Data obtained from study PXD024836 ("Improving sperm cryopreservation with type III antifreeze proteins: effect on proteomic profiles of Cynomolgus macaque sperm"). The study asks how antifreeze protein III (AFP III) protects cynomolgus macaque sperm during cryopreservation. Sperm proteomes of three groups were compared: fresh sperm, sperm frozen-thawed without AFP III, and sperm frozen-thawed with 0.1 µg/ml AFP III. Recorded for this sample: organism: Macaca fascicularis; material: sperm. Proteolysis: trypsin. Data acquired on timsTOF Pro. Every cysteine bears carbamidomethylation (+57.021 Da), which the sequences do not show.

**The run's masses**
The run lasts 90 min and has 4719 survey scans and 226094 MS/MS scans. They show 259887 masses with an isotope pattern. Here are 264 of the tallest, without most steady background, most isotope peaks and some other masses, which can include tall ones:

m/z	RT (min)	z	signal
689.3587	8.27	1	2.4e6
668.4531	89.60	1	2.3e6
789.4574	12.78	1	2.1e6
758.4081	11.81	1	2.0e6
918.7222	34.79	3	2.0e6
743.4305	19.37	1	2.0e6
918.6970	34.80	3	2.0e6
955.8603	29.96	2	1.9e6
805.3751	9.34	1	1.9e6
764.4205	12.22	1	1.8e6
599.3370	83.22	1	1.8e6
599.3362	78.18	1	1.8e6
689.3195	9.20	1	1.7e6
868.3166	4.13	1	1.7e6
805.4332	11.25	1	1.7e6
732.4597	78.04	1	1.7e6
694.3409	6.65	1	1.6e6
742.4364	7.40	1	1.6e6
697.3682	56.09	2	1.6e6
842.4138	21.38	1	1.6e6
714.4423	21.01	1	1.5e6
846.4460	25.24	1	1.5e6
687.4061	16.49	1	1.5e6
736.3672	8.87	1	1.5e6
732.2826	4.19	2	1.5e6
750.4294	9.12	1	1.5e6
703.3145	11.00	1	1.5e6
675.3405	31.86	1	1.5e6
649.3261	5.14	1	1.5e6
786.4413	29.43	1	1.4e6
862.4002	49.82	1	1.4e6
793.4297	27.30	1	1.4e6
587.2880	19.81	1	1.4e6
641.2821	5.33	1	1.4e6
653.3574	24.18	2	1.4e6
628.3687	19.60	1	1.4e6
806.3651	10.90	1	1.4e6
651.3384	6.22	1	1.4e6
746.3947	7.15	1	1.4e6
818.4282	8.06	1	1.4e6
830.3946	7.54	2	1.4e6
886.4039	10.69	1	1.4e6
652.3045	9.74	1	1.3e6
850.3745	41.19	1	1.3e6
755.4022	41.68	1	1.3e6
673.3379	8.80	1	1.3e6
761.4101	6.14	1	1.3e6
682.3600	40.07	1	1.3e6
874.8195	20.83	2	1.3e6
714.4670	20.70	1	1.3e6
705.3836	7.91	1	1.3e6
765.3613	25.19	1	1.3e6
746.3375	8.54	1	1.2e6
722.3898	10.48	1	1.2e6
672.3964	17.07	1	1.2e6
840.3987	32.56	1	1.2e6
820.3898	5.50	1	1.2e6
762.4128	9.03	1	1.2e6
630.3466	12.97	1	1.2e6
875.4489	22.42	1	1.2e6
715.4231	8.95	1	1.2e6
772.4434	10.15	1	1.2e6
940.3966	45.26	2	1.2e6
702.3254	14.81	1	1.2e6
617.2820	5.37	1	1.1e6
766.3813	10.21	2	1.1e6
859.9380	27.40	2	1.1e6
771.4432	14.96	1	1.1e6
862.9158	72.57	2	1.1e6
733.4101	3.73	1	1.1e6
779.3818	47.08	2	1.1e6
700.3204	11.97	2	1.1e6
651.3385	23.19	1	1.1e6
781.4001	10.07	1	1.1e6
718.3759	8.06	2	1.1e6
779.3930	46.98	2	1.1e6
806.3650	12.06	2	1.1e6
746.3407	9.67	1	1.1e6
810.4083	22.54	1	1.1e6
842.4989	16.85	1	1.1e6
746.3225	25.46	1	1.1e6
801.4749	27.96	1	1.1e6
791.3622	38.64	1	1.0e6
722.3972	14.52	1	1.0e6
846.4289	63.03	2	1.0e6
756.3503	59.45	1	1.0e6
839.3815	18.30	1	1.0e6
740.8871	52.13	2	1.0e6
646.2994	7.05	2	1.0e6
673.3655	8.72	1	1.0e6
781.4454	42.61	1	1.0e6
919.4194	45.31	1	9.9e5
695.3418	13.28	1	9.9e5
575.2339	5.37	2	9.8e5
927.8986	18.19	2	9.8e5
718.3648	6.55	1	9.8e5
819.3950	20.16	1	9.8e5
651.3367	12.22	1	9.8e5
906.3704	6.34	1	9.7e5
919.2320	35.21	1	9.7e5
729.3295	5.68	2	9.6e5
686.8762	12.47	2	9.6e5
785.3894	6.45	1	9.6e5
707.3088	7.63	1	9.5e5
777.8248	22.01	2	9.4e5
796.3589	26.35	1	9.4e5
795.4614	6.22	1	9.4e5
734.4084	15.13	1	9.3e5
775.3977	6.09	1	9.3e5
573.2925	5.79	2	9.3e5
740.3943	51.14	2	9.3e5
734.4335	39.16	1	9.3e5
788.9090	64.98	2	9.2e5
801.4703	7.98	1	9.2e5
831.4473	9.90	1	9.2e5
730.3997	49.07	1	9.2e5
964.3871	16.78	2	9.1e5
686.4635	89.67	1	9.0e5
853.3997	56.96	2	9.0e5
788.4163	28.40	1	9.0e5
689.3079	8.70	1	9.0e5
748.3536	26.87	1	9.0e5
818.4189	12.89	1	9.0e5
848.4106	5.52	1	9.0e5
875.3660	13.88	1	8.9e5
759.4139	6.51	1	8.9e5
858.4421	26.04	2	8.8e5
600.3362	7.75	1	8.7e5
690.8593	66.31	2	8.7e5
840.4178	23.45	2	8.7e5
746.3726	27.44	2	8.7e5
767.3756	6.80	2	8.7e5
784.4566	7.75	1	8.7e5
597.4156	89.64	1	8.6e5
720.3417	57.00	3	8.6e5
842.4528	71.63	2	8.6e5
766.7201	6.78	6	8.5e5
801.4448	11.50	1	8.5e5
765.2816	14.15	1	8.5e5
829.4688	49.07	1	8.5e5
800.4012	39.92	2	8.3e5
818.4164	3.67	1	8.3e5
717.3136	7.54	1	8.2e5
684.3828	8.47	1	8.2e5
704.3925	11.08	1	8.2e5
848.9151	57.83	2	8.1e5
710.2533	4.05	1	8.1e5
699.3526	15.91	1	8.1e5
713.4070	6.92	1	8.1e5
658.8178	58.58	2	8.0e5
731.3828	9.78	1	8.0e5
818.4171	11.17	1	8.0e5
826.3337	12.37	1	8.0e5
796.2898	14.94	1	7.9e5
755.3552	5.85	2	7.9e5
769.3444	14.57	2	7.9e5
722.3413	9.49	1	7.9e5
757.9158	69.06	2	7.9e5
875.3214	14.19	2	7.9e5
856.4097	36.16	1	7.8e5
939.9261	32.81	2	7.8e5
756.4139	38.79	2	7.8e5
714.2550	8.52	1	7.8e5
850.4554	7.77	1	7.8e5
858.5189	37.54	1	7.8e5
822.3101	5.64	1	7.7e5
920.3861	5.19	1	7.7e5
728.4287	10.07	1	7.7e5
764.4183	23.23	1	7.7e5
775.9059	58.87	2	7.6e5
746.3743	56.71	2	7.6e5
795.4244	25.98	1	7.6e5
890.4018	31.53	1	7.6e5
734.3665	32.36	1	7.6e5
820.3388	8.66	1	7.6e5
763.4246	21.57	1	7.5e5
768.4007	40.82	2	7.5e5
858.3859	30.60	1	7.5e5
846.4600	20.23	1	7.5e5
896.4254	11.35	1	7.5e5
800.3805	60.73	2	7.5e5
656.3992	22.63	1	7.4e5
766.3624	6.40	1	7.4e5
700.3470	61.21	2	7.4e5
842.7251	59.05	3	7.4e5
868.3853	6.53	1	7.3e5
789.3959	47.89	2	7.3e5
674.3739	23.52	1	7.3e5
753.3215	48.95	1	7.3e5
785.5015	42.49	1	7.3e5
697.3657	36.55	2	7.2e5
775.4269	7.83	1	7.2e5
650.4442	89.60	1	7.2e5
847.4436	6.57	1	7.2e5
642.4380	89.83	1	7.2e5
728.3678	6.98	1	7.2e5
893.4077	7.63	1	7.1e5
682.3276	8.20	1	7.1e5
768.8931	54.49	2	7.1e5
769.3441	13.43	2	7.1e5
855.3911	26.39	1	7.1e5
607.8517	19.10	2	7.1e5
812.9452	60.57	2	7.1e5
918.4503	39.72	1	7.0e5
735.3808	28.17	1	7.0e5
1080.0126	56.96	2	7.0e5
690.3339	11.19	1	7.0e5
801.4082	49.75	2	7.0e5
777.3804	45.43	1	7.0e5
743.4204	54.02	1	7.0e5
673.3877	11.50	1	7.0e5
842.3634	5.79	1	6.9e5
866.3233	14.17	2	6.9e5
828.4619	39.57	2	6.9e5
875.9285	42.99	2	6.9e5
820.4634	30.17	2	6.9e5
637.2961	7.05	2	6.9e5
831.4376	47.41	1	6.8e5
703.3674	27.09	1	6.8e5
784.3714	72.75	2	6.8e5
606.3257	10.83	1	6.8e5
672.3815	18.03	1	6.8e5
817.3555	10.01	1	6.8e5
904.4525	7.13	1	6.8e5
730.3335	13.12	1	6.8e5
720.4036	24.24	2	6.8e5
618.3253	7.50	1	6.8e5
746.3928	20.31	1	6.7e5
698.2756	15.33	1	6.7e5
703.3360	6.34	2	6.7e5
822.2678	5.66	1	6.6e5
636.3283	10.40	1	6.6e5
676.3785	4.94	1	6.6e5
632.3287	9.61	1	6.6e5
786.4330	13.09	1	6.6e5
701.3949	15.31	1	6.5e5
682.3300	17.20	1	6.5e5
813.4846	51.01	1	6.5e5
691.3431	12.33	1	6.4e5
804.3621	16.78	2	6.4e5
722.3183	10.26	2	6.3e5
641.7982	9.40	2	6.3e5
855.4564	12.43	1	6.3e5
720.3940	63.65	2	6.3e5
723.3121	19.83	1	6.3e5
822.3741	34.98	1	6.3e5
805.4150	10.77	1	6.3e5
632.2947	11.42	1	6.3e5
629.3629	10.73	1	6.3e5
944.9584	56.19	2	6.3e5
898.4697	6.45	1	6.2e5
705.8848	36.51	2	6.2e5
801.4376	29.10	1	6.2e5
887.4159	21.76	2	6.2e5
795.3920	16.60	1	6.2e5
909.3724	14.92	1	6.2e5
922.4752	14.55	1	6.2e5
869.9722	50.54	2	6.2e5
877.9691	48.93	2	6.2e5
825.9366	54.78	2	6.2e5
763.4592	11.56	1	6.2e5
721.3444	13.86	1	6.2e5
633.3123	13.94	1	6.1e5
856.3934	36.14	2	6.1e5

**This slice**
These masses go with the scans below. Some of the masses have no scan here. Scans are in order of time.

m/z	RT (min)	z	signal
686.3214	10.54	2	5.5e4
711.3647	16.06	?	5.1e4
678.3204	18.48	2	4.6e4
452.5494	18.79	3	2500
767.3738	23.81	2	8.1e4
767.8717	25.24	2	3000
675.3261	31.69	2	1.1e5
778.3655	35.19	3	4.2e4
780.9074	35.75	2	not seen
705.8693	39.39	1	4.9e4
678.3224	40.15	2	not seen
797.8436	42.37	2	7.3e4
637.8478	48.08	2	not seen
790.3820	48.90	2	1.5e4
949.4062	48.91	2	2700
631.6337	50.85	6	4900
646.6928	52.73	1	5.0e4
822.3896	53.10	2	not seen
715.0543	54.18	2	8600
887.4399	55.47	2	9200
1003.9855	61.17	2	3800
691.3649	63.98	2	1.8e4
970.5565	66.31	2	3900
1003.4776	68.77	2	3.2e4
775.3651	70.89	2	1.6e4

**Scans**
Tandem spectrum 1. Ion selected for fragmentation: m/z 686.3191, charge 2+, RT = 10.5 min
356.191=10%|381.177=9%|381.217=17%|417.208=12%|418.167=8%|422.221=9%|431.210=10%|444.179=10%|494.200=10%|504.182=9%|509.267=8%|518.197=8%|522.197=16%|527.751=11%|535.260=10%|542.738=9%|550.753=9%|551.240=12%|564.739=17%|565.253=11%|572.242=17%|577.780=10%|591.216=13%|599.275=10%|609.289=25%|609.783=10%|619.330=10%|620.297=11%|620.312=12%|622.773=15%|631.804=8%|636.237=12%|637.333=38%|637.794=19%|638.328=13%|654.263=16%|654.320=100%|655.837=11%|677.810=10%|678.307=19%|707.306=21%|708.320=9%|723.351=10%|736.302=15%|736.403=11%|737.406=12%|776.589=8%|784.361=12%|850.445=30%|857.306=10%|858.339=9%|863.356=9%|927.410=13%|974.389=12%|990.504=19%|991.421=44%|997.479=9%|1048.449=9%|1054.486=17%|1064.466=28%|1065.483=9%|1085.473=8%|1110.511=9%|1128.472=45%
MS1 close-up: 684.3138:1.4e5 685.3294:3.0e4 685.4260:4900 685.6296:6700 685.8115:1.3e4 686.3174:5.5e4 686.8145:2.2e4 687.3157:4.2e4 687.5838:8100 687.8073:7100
Candidate: PGYGM[Oxidation]NVQQHPK
Assignment confidence: 99%
Fragment ions:
  356.191 internal VQQ
  381.217 y3
  417.208 y7-NH3++
  494.200 a5
  504.182 b5-H2O
  522.197 b5
  527.751 y9++
  564.739 b10++
  572.242 b6-CH4SO
  609.289 y10++
  620.312 y5-NH3
  636.237 b6
  637.333 y5
  637.794 y11++
  654.320 precursor-CH4SO++
  677.810 precursor-NH3++
  736.403 y6
  850.445 y7
  863.356 b8
  974.389 b9-NH3
  990.504 y9-CH4SO
  991.421 b9
  997.479 y8
  1054.486 y9
  1128.472 b10

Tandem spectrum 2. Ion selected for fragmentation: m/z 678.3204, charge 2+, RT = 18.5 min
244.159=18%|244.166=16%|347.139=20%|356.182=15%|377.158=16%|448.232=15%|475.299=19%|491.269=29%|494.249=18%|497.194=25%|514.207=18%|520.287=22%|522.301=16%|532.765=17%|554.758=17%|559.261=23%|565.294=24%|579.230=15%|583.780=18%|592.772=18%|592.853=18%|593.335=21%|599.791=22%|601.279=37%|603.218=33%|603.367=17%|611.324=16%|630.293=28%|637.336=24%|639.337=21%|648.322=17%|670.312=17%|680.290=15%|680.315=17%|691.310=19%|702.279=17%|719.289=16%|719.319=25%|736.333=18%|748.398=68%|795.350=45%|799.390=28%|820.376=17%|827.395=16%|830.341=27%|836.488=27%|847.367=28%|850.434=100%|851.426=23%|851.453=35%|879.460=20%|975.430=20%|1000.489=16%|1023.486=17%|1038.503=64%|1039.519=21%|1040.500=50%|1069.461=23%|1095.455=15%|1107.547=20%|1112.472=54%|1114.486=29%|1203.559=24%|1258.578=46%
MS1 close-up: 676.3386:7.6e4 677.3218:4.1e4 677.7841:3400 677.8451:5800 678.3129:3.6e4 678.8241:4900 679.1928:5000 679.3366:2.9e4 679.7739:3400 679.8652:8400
Against scan 1, the neutral mass is about 16.00 Da lighter. The peaks in common include scan 1's y5 and y7. Shifted by that mass, divided by the ion's charge: scan 1's b8 to 847.367, b9 to 975.430, b10 to 1112.472, y9 to 1038.503, y10++ to 601.279.
Candidate: PGYGMNVQQHPK
Assignment confidence: 99%
Fragment ions:
  244.166 y2
  491.269 y4-H2O
  592.772 y10-NH3++
  601.279 y10++
  603.218 b6-NH3
  637.336 y5
  702.279 b7-NH3
  719.319 b7
  830.341 b8-NH3
  847.367 b8
  850.434 y7
  975.430 b9
  1038.503 y9
  1095.455 b10-NH3
  1112.472 b10
  1258.578 y11

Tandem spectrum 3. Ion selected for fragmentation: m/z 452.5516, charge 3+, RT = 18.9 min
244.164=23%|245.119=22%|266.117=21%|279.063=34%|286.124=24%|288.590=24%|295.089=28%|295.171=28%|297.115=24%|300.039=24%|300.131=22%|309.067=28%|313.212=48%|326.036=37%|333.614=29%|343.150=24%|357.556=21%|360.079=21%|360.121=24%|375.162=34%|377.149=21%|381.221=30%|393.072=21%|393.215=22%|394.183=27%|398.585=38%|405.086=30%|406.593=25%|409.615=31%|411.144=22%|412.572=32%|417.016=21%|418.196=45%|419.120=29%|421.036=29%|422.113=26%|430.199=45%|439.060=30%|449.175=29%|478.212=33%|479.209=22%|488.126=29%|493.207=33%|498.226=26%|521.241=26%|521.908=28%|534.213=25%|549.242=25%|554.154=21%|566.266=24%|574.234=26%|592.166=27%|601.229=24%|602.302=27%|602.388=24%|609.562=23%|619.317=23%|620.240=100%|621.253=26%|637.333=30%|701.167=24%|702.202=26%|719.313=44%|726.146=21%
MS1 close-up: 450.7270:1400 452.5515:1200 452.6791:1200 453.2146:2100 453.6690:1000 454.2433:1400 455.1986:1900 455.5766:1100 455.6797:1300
Candidate: PGYGMNVQQHPK
Assignment confidence: 30%
Fragment ions:
  244.164 y2
  300.131 b3-H2O
  375.162 b4
  381.221 y3
  620.240 b6
  637.333 y5
  719.313 b7

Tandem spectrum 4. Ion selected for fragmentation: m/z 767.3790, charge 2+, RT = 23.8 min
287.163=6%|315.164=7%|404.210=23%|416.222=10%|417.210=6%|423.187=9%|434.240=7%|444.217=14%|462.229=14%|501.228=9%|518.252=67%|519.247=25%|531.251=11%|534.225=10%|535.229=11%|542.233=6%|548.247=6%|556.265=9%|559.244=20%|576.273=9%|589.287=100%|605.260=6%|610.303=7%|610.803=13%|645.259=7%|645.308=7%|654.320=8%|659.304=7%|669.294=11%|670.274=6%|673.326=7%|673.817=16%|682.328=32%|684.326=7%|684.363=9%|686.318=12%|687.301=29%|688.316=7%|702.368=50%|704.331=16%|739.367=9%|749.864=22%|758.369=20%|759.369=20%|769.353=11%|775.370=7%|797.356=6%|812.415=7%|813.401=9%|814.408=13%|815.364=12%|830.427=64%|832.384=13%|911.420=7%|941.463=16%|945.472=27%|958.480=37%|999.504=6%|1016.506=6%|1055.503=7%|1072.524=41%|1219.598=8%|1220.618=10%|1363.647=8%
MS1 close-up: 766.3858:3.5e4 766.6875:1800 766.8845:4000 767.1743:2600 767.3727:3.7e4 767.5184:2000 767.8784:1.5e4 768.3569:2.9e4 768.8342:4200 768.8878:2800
Candidate: GLGSFNQQLANEQK
Assignment confidence: 99%
Fragment ions:
  315.164 b4
  404.210 y3
  444.217 b5-H2O
  462.229 b5
  501.228 y4-NH3
  518.252 y4
  559.244 b6-NH3
  576.273 b6
  589.287 y5
  610.303 y10++
  645.308 y11-NH3++
  673.326 y12-H2O++
  673.817 y12-NH3++
  682.328 y12++
  684.363 y6-H2O
  686.318 b7-H2O
  687.301 b7-NH3
  702.368 y6
  704.331 b7
  758.369 precursor-H2O++
  812.415 y7-H2O
  813.401 y7-NH3
  815.364 b8-NH3
  830.427 y7
  832.384 b8
  941.463 y8-NH3
  945.472 b9
  958.480 y8
  1016.506 b10
  1055.503 y9-NH3
  1072.524 y9
  1219.598 y10
  1363.647 y12

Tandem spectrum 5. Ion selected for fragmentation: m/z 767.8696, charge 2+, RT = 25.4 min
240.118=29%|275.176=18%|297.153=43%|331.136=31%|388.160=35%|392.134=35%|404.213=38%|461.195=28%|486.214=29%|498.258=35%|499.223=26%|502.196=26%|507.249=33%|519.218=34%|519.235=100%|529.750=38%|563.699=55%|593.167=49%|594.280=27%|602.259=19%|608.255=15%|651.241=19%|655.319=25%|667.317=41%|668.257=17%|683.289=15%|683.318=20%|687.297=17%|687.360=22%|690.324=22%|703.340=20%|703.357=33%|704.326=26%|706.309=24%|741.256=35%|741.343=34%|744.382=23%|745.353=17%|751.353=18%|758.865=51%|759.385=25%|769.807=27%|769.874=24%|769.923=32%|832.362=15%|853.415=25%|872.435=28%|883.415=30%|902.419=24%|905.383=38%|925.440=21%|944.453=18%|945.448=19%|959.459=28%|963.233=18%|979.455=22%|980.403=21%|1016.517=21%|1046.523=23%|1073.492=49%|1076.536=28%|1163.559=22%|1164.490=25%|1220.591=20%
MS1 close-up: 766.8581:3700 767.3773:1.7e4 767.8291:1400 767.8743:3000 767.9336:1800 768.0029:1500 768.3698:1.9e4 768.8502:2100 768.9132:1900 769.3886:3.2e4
Candidate: GLGSFNQQLAN[Deamidated]EQK
Assignment confidence: 45%
Fragment ions:
  275.176 y2
  297.153 b4-H2O
  404.213 y3
  519.235 y4
  687.297 b7-NH3
  703.357 y6
  704.326 b7
  758.865 precursor-H2O++
  1016.517 b10
  1220.591 y10

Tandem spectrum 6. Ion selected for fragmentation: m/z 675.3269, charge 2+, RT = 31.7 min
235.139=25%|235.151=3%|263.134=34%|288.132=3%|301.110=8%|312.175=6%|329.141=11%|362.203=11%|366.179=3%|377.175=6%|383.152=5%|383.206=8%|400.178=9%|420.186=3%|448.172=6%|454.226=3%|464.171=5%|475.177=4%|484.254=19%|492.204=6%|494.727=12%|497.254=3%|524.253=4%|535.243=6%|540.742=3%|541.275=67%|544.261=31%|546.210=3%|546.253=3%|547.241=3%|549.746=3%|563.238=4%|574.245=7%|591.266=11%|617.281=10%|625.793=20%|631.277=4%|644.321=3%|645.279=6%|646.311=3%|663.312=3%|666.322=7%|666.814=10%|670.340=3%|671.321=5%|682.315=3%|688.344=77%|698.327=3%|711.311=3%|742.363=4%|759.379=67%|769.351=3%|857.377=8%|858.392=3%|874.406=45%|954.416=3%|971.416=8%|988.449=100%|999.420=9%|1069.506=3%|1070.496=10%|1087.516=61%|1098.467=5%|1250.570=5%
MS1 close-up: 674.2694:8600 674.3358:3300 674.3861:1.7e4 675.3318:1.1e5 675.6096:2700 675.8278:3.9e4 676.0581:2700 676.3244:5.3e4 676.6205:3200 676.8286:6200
Candidate: VYVNDAFGTAHR
Assignment confidence: 99%
Fragment ions:
  235.139 a2
  263.134 b2
  301.110 internal NDA
  312.175 y2
  329.141 internal VND
  362.203 b3
  366.179 y3-NH3
  377.175 internal YVN
  383.206 y3
  400.178 internal VNDA
  484.254 y4
  492.204 internal YVND
  494.727 y9++
  524.253 y5-NH3
  541.275 y5
  544.261 y10++
  574.245 b5-NH3
  591.266 b5
  617.281 y11-NH3++
  625.793 y11++
  645.279 b6-NH3
  666.322 precursor-H2O++
  666.814 precursor-NH3++
  670.340 y6-H2O
  671.321 y6-NH3
  688.344 y6
  742.363 y7-NH3
  759.379 y7
  857.377 y8-NH3
  874.406 y8
  971.416 y9-NH3
  988.449 y9
  1069.506 y10-H2O
  1070.496 y10-NH3
  1087.516 y10
  1250.570 y11

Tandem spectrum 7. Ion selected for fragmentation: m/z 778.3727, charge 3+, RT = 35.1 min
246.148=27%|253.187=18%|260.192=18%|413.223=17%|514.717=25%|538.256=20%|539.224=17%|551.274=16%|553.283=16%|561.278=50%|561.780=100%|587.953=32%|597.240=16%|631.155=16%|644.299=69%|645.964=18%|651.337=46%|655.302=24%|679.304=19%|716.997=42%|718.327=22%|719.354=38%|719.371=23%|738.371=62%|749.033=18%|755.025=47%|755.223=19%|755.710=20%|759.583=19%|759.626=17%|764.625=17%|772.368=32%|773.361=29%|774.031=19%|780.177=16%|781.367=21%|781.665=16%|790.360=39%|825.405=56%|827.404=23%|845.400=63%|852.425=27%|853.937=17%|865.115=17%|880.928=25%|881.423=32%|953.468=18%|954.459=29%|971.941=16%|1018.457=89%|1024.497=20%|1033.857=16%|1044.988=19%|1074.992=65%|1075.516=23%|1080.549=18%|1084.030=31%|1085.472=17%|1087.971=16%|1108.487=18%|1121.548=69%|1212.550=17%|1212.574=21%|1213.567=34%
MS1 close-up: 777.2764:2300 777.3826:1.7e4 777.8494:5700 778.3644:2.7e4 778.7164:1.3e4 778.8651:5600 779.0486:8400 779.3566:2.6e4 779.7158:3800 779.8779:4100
Candidate: ALLDCAHDSTKPAQSSLYEAR
Assignment confidence: 99%
Fragment ions:
  538.256 y4
  561.278 y10++
  644.299 b6
  651.337 y5
  655.302 b12++
  679.304 y18+++
  716.997 y19+++
  719.371 y13++
  738.371 y6
  772.368 precursor-H2O+++
  781.367 b7
  825.405 y7
  845.400 y15++
  880.928 y16++
  881.423 y16++ isotope
  953.468 y8
  1018.457 y18++
  1024.497 y9
  1074.992 y19++
  1121.548 y10
  1212.574 b11

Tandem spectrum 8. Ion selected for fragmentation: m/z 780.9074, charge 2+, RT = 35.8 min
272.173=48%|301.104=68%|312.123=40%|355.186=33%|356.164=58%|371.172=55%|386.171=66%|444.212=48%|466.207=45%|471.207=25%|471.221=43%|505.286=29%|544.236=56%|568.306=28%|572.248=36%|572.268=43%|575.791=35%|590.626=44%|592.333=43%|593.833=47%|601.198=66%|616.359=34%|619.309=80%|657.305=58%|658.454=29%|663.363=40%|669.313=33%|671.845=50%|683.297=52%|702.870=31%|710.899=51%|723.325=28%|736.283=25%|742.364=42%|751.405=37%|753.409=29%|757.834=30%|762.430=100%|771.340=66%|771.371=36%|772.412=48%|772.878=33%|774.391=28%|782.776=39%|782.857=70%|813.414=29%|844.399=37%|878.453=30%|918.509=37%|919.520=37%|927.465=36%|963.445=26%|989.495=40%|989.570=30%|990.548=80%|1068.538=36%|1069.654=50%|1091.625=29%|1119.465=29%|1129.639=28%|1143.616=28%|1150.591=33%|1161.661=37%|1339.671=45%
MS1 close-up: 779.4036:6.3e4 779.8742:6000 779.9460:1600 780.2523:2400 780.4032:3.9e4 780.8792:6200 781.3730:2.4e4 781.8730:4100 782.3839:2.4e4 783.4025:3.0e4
Candidate: GVN[Deamidated]QATAGVVASTISGK
Assignment confidence: 75%
Other possibilities: GVNQ[Deamidated]ATAGVVASTISGK (confidence 25%)
Too few site-determining ions to place the modification firmly.
Fragment ions (first sequence):
  471.221 b5
  572.268 b6
  592.333 y6
  663.363 y7
  683.297 b8-NH3
  702.870 y15++
  762.430 y8
  772.412 precursor-NH3++
  918.509 y10
  919.520 y10 isotope
  989.570 y11
  1143.616 y13-H2O
  1161.661 y13
  1339.671 b15-H2O

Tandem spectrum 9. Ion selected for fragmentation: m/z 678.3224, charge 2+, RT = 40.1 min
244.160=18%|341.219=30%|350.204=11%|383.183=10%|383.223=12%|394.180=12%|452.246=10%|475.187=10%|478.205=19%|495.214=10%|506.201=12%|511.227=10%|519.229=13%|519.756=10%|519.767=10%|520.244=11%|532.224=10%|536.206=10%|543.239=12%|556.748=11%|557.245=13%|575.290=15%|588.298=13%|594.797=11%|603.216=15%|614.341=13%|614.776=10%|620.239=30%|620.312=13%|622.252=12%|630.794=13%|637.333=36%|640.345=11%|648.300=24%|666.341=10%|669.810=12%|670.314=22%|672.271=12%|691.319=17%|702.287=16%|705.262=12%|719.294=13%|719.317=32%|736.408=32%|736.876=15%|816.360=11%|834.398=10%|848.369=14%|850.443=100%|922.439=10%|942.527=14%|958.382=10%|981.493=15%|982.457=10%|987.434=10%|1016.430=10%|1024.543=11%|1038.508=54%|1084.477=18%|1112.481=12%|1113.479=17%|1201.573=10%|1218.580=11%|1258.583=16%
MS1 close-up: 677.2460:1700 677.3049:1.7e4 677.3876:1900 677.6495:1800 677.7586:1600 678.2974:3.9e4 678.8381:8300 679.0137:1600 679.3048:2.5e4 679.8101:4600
Same precursor as scan 2, but 22 min later. Shared peaks include scan 2's b7, b10, y2, y5, y7, y9 and y11.
Candidate: PGYGMNVQQHPK
Assignment confidence: 99%
Fragment ions:
  244.160 y2
  394.180 internal QQH
  478.205 a5
  506.201 b5
  519.756 y9++
  556.748 b10++
  557.245 b10++ isotope
  603.216 b6-NH3
  620.239 b6
  620.312 y5-NH3
  637.333 y5
  669.810 precursor-NH3++
  691.319 a7
  702.287 b7-NH3
  719.317 b7
  736.408 y6
  850.443 y7
  958.382 b9-NH3
  981.493 y8
  1038.508 y9
  1112.481 b10
  1201.573 y10
  1258.583 y11

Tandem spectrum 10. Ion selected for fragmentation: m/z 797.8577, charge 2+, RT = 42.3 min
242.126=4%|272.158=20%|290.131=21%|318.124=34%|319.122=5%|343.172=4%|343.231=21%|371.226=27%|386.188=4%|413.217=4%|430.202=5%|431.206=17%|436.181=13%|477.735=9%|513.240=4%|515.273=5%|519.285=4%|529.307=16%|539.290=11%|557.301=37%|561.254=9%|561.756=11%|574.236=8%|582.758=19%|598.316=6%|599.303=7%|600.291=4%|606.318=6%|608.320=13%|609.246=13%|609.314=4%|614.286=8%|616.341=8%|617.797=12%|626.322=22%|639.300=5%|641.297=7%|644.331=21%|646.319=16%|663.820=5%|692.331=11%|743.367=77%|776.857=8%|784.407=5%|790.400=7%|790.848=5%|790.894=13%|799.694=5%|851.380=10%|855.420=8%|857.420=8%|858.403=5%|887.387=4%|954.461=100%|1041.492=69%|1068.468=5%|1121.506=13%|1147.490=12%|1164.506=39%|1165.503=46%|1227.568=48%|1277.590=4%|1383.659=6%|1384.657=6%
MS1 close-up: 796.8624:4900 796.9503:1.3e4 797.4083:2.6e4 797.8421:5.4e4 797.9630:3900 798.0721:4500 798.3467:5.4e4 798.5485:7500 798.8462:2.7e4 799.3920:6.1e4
Candidate: WMIPSEAK[Carbamyl]ESMDK
Assignment confidence: 30%
Other possibilities: WMIPSEAKESMDK[Carbamyl] (confidence 5%)
Too few site-determining ions to place the modification firmly.
Fragment ions (first sequence):
  290.131 a2
  318.124 b2
  431.206 b3
  582.758 y10++
  609.246 y5
  639.300 y11++
  851.380 y7
  1147.490 y10-NH3
  1164.506 y10
  1165.503 y10 isotope
  1277.590 y11

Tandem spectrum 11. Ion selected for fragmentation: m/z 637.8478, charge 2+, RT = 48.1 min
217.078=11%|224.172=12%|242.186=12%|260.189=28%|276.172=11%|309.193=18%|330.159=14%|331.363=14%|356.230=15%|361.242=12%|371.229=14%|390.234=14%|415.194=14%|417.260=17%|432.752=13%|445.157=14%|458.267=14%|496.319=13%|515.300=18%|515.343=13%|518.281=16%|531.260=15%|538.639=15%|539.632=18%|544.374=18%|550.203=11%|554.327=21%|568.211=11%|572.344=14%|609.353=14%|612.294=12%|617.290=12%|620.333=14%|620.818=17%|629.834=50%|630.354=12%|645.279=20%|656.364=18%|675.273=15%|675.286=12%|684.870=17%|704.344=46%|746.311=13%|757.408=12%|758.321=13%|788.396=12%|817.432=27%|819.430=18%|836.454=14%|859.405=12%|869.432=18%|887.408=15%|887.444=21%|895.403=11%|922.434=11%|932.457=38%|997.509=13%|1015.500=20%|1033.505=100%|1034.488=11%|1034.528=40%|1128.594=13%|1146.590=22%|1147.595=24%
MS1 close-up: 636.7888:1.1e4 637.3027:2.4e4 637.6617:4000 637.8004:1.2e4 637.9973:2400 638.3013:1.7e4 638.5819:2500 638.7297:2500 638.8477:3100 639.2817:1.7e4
Candidate: KLTDIWEELK
Assignment confidence: 99%
Fragment ions:
  224.172 b2-H2O
  242.186 b2
  371.229 y3-H2O
  415.194 internal DIW
  458.267 b4
  518.281 y4
  554.327 b5-NH3
  704.344 y5
  757.408 b6
  817.432 y6
  869.432 b7-NH3
  932.457 y7
  997.509 b8-H2O
  1015.500 b8
  1033.505 y8
  1128.594 b9
  1146.590 y9
  1147.595 y9 isotope

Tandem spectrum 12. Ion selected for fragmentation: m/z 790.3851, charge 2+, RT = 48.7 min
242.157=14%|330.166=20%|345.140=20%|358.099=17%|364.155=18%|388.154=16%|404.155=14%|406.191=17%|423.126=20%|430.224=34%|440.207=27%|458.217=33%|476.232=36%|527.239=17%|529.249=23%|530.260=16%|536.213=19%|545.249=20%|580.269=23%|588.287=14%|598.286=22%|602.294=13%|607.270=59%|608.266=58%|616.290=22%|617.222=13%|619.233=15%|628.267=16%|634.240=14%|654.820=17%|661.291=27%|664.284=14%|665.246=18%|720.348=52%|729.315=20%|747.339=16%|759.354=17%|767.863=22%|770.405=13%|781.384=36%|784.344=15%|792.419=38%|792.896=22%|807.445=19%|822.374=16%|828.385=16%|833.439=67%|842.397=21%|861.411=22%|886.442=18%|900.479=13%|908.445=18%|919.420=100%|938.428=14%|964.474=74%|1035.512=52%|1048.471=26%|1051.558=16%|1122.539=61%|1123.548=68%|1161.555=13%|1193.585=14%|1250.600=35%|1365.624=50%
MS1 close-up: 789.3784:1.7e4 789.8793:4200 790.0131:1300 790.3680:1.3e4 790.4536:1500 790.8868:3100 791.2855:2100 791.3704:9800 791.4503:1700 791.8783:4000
Candidate: LTDGASAMLIMAEEK
Assignment confidence: 99%
Fragment ions:
  330.166 b3
  345.140 internal TDGA
  430.224 a5
  440.207 b5-H2O
  458.217 b5
  476.232 y4
  527.239 b6-H2O
  545.249 b6
  588.287 y11-H2O++
  598.286 b7-H2O
  607.270 y5
  616.290 b7
  720.348 y6
  729.315 b8-H2O
  747.339 b8
  781.384 precursor-H2O++
  833.439 y7
  842.397 b9-H2O
  964.474 y8
  1035.512 y9
  1122.539 y10
  1123.548 y10 isotope
  1193.585 y11
  1250.600 y12
  1365.624 y13

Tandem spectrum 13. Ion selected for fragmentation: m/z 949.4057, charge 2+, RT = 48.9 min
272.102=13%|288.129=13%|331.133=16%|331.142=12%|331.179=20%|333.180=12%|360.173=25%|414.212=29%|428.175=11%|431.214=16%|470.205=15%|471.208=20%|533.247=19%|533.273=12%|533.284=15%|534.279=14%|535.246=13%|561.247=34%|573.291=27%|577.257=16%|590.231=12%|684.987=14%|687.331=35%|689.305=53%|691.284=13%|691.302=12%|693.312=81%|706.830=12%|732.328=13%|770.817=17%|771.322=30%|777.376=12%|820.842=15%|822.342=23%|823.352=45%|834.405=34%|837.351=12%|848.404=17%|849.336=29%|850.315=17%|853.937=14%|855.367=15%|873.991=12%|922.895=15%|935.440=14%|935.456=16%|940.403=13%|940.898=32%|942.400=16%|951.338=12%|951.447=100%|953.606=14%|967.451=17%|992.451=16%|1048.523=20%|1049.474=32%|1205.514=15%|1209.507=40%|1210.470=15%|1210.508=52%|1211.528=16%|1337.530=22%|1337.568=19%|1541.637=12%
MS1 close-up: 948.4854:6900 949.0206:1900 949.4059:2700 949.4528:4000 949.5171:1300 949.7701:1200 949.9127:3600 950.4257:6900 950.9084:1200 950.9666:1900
Candidate: MAGVMAQCGGLECMLNR
Assignment confidence: 90%
Fragment ions:
  331.142 internal MAQ
  533.284 y4
  561.247 b6
  689.305 b7
  693.312 y5
  822.342 y6
  849.336 b8
  935.440 y7
  940.403 precursor-H2O++
  940.898 precursor-NH3++
  992.451 y8
  1049.474 y9
  1205.514 b12
  1209.507 y10
  1210.508 y10 isotope
  1337.568 y11

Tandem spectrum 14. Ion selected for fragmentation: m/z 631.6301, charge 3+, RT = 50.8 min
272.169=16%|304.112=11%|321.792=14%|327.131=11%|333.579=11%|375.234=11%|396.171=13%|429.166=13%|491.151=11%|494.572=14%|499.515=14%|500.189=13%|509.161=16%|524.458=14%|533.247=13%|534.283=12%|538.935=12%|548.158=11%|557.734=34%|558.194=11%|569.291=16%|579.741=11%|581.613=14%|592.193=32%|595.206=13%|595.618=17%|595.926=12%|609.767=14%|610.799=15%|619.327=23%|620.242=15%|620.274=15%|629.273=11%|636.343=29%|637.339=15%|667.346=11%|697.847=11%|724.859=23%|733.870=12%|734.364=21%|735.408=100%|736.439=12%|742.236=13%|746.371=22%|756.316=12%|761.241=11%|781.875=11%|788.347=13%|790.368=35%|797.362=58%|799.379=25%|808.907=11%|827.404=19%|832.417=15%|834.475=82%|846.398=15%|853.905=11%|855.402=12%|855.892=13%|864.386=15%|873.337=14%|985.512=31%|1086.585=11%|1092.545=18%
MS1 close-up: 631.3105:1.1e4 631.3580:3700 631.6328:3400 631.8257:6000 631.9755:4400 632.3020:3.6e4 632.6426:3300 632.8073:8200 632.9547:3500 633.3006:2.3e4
Candidate: WLSDECT[Dehydrated]NAVVNFLSR
Assignment confidence: 15%
Other possibilities: WLS[Dehydrated]DECTNAVVNFLSR (confidence 10%); WLSD[Dehydrated]ECTNAVVNFLSR (confidence 10%); WLSDE[Dehydrated]CTNAVVNFLSR (confidence 5%)
Too few site-determining ions to place the modification firmly.
Fragment ions (first sequence):
  375.234 y3
  636.343 y5
  735.408 y6
  797.362 y14++
  834.475 y7
  853.905 y15++

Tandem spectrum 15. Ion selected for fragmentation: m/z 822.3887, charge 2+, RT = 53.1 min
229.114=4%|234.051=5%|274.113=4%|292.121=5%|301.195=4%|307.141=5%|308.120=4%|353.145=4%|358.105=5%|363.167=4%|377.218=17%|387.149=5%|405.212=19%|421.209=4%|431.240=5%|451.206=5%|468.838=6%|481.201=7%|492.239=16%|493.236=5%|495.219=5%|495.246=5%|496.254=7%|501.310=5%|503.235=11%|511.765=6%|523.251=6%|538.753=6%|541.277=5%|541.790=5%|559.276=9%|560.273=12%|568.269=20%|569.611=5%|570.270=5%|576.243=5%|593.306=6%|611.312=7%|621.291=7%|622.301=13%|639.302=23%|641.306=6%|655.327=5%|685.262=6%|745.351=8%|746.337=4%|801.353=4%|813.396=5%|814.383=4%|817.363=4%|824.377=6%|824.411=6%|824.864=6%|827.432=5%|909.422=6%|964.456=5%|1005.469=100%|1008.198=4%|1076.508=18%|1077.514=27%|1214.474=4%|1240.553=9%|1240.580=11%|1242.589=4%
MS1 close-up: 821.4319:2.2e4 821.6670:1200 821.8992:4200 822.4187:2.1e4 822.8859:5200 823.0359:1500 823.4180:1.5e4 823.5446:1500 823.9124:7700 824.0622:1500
Candidate: FSGLYAPYWEPSAR
Assignment confidence: 80%
Fragment ions:
  274.113 b3-H2O
  292.121 b3
  405.212 b4
  495.219 internal YAPY
  503.235 y8++
  538.753 y9++
  559.276 y5
  568.269 b5
  611.312 a6
  621.291 b6-H2O
  639.302 b6
  745.351 y6
  1005.469 y8
  1076.508 y9

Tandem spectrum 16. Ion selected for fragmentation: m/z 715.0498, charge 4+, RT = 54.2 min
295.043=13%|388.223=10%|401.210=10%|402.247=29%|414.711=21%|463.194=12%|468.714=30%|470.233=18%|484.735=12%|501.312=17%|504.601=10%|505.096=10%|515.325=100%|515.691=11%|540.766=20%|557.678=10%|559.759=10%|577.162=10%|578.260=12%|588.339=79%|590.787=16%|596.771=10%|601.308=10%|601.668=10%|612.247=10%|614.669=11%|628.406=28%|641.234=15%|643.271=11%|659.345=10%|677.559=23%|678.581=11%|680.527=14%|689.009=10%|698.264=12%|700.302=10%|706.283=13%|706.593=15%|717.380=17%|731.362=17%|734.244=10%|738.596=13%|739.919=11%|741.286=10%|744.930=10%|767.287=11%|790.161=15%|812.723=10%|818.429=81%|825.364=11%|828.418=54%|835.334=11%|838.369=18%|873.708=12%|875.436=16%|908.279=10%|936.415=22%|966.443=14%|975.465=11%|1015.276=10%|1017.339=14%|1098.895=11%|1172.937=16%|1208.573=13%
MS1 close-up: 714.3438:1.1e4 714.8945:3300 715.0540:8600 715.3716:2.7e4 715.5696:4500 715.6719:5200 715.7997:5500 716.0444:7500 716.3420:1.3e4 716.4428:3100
Candidate: no peptide assigned

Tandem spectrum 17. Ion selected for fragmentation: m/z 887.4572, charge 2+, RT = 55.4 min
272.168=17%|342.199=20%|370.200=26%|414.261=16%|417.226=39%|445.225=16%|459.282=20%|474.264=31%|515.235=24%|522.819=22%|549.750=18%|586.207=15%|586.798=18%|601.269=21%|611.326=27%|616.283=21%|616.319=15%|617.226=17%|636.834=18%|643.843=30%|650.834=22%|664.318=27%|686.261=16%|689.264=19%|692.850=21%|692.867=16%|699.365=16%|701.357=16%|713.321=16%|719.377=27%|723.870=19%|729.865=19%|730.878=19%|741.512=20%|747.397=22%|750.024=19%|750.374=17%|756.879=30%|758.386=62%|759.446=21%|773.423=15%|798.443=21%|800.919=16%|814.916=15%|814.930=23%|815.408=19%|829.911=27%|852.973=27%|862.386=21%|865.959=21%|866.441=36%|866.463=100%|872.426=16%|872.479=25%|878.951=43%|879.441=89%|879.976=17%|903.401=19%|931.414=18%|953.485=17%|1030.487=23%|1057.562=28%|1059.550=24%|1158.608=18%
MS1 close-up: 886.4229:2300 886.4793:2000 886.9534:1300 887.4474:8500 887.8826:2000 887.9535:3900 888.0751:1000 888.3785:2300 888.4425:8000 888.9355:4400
Candidate: TTLEK[Carbamyl]TWLFHEIGR
Assignment confidence: 80%
Other possibilities: [Carbamyl]-TTLEKTWLFHEIGR (confidence 5%)
Too few site-determining ions to place the modification firmly.
Fragment ions (first sequence):
  445.225 b4
  474.264 y4
  611.326 y5
  616.319 b5
  650.834 b10++
  699.365 b6-H2O
  729.865 y11++
  758.386 y6
  878.951 precursor-NH3++
  1057.562 y8
  1158.608 y9

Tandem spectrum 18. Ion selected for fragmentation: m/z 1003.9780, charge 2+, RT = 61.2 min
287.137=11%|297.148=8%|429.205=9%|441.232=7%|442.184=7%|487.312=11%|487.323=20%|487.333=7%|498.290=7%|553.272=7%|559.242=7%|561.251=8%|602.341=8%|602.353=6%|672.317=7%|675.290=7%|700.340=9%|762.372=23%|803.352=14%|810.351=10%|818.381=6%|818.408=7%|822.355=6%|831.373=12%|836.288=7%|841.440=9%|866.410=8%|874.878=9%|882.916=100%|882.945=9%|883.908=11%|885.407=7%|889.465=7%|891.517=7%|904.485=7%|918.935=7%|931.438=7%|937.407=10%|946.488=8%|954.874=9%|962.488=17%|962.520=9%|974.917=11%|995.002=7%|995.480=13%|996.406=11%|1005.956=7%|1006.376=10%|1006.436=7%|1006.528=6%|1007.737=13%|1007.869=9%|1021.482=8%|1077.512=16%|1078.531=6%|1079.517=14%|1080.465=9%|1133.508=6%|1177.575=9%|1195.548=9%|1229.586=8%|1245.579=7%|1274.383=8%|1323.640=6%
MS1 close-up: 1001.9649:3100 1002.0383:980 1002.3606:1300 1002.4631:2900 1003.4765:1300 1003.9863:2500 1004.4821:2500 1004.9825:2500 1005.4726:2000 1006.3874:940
Candidate: LEPTENFVDSICN[Deamidated]NILK
Assignment confidence: 90%
Other possibilities: LEPTENFVDSICNN[Deamidated]ILK (confidence 10%)
Too few site-determining ions to place the modification firmly.
Fragment ions (first sequence):
  441.232 b4
  487.323 y4
  602.353 y5
  762.372 y6
  831.373 b7
  882.916 y15++
  962.488 y8
  995.002 precursor-H2O++
  995.480 precursor-NH3++
  1077.512 y9
  1245.579 b11
  1323.640 y11

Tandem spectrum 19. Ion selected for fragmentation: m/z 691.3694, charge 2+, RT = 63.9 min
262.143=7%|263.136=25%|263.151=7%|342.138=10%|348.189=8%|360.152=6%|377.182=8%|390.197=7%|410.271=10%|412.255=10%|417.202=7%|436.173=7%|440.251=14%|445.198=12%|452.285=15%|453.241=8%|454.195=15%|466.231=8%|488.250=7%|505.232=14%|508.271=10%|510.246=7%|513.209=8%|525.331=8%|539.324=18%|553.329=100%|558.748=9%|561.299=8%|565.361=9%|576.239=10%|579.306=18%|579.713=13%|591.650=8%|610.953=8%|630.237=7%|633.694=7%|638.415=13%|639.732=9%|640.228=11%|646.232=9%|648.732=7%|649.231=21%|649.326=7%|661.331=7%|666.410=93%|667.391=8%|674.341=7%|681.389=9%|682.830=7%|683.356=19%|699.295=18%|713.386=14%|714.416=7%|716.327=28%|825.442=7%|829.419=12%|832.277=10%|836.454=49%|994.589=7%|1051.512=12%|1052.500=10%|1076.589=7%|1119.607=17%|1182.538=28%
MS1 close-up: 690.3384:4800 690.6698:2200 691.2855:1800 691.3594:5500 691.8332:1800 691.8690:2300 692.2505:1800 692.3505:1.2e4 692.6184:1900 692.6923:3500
Candidate: TPQLIIPNQNPF
Assignment confidence: 99%
Fragment ions:
  263.136 y2
  360.152 y3-NH3
  377.182 y3
  412.255 a4
  440.251 b4
  452.285 internal PQLI
  453.241 internal IPNQ
  505.232 y4
  553.329 b5
  638.415 a6
  666.410 b6
  699.295 y6-NH3
  716.327 y6
  829.419 y7
  1119.607 b10

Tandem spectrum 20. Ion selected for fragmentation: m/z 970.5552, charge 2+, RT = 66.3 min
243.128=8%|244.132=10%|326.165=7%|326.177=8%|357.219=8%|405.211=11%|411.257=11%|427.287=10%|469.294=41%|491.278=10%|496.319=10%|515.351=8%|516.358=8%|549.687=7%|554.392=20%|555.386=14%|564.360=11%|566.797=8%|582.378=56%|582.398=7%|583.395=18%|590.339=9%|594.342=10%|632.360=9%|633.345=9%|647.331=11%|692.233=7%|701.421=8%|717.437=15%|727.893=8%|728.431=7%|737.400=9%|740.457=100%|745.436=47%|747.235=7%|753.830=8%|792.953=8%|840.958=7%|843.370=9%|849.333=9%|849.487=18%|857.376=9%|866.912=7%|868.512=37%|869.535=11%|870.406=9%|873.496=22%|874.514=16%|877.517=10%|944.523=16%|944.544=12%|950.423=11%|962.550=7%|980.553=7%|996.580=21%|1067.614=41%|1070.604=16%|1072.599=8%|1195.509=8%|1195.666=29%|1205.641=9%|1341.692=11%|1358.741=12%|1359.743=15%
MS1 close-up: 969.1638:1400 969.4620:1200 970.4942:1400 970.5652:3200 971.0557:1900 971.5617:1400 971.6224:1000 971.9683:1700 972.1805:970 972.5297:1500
Candidate: ELLLLYQAQQPQAALLK
Assignment confidence: 98%
Fragment ions:
  243.128 b2
  405.211 internal LYQ
  427.287 y4-NH3
  469.294 b4
  515.351 y5
  564.360 b5-H2O
  582.378 b5
  727.893 y13-NH3++
  740.457 y7
  745.436 b6
  792.953 y14++
  849.487 y15++
  868.512 y8
  873.496 b7
  944.544 b8
  996.580 y9
  1067.614 y10
  1072.599 b9
  1195.666 y11
  1341.692 y12-NH3
  1358.741 y12
  1359.743 y12 isotope

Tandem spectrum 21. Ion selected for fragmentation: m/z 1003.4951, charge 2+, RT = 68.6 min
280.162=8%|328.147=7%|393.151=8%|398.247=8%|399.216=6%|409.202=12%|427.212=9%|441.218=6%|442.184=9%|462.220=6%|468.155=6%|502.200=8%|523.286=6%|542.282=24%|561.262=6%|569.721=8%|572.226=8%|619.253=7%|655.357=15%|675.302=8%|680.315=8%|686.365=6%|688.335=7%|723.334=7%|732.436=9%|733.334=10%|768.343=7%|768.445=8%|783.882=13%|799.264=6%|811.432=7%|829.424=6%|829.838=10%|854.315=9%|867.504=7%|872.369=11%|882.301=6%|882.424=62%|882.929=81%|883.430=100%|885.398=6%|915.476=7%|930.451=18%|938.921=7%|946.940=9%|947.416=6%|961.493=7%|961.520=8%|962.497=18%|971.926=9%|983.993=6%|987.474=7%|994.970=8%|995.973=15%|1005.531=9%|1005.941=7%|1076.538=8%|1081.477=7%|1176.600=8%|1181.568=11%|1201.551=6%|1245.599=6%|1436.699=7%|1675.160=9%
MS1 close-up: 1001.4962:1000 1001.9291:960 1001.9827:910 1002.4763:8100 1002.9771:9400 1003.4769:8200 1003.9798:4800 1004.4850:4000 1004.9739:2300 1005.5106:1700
Relative to scan 18, this peptide measures about 0.97 Da lighter. Shared peaks include that scan's b11. Moved by the same mass, divided by the ion's charge: that scan's y8 to 961.520, y9 to 1076.538, y15++ to 882.424.
Candidate: LEPTENFVDSICNNILK
Assignment confidence: 90%
Fragment ions:
  882.424 y15++
  882.929 y15++ isotope
  883.430 y15++ 2nd isotope
  930.451 b8
  946.940 y16++
  961.520 y8
  994.970 precursor-NH3++
  1076.538 y9
  1245.599 b11
  1436.699 y12

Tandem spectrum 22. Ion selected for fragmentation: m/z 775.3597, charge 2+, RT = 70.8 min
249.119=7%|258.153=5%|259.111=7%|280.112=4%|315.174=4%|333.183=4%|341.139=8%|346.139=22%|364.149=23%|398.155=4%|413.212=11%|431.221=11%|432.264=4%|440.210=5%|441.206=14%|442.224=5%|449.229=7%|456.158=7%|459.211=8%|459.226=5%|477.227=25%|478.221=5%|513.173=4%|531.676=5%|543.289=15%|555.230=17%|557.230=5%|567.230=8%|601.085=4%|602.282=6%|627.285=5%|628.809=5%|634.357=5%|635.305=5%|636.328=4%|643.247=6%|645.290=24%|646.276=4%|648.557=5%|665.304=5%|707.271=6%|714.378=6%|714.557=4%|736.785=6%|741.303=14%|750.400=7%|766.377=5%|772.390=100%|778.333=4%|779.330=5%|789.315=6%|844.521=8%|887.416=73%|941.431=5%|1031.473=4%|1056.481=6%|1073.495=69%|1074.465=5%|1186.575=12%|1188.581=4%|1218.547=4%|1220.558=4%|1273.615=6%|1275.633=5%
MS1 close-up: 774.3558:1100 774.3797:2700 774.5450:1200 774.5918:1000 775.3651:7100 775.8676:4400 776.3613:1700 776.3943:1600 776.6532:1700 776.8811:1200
Candidate: EFSLWDPDQVWK
Assignment confidence: 99%
Fragment ions:
  249.119 a2
  346.139 b3-H2O
  364.149 b3
  440.210 internal PDQV
  459.226 b4-H2O
  477.227 b4
  543.289 y4-NH3
  645.290 b5-H2O
  772.390 y6
  778.333 b6
  887.416 y7
  1056.481 y8-NH3
  1073.495 y8
  1186.575 y9
  1273.615 y10

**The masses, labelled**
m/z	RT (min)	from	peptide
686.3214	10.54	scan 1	PGYGM[Oxidation]NVQQHPK
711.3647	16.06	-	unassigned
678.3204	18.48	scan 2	PGYGMNVQQHPK
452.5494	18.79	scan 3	PGYGMNVQQHPK (only a guess)
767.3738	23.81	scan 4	GLGSFNQQLANEQK
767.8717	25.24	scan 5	GLGSFNQQLAN[Deamidated]EQK (only a guess)
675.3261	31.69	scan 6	VYVNDAFGTAHR
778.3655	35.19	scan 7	ALLDCAHDSTKPAQSSLYEAR
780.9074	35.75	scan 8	GVN[Deamidated]QATAGVVASTISGK (site uncertain)
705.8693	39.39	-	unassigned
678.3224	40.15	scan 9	PGYGMNVQQHPK
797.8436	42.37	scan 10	WMIPSEAK[Carbamyl]ESMDK (only a guess)
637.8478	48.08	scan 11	KLTDIWEELK
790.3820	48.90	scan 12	LTDGASAMLIMAEEK
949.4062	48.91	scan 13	MAGVMAQCGGLECMLNR
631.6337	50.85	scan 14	WLSDECT[Dehydrated]NAVVNFLSR (only a guess)
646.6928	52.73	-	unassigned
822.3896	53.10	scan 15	FSGLYAPYWEPSAR (uncertain)
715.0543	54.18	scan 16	unassigned
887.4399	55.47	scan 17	TTLEK[Carbamyl]TWLFHEIGR (site uncertain)
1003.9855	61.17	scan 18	LEPTENFVDSICN[Deamidated]NILK (site uncertain)
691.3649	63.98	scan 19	TPQLIIPNQNPF
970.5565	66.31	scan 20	ELLLLYQAQQPQAALLK
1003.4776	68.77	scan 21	LEPTENFVDSICNNILK
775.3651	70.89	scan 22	EFSLWDPDQVWK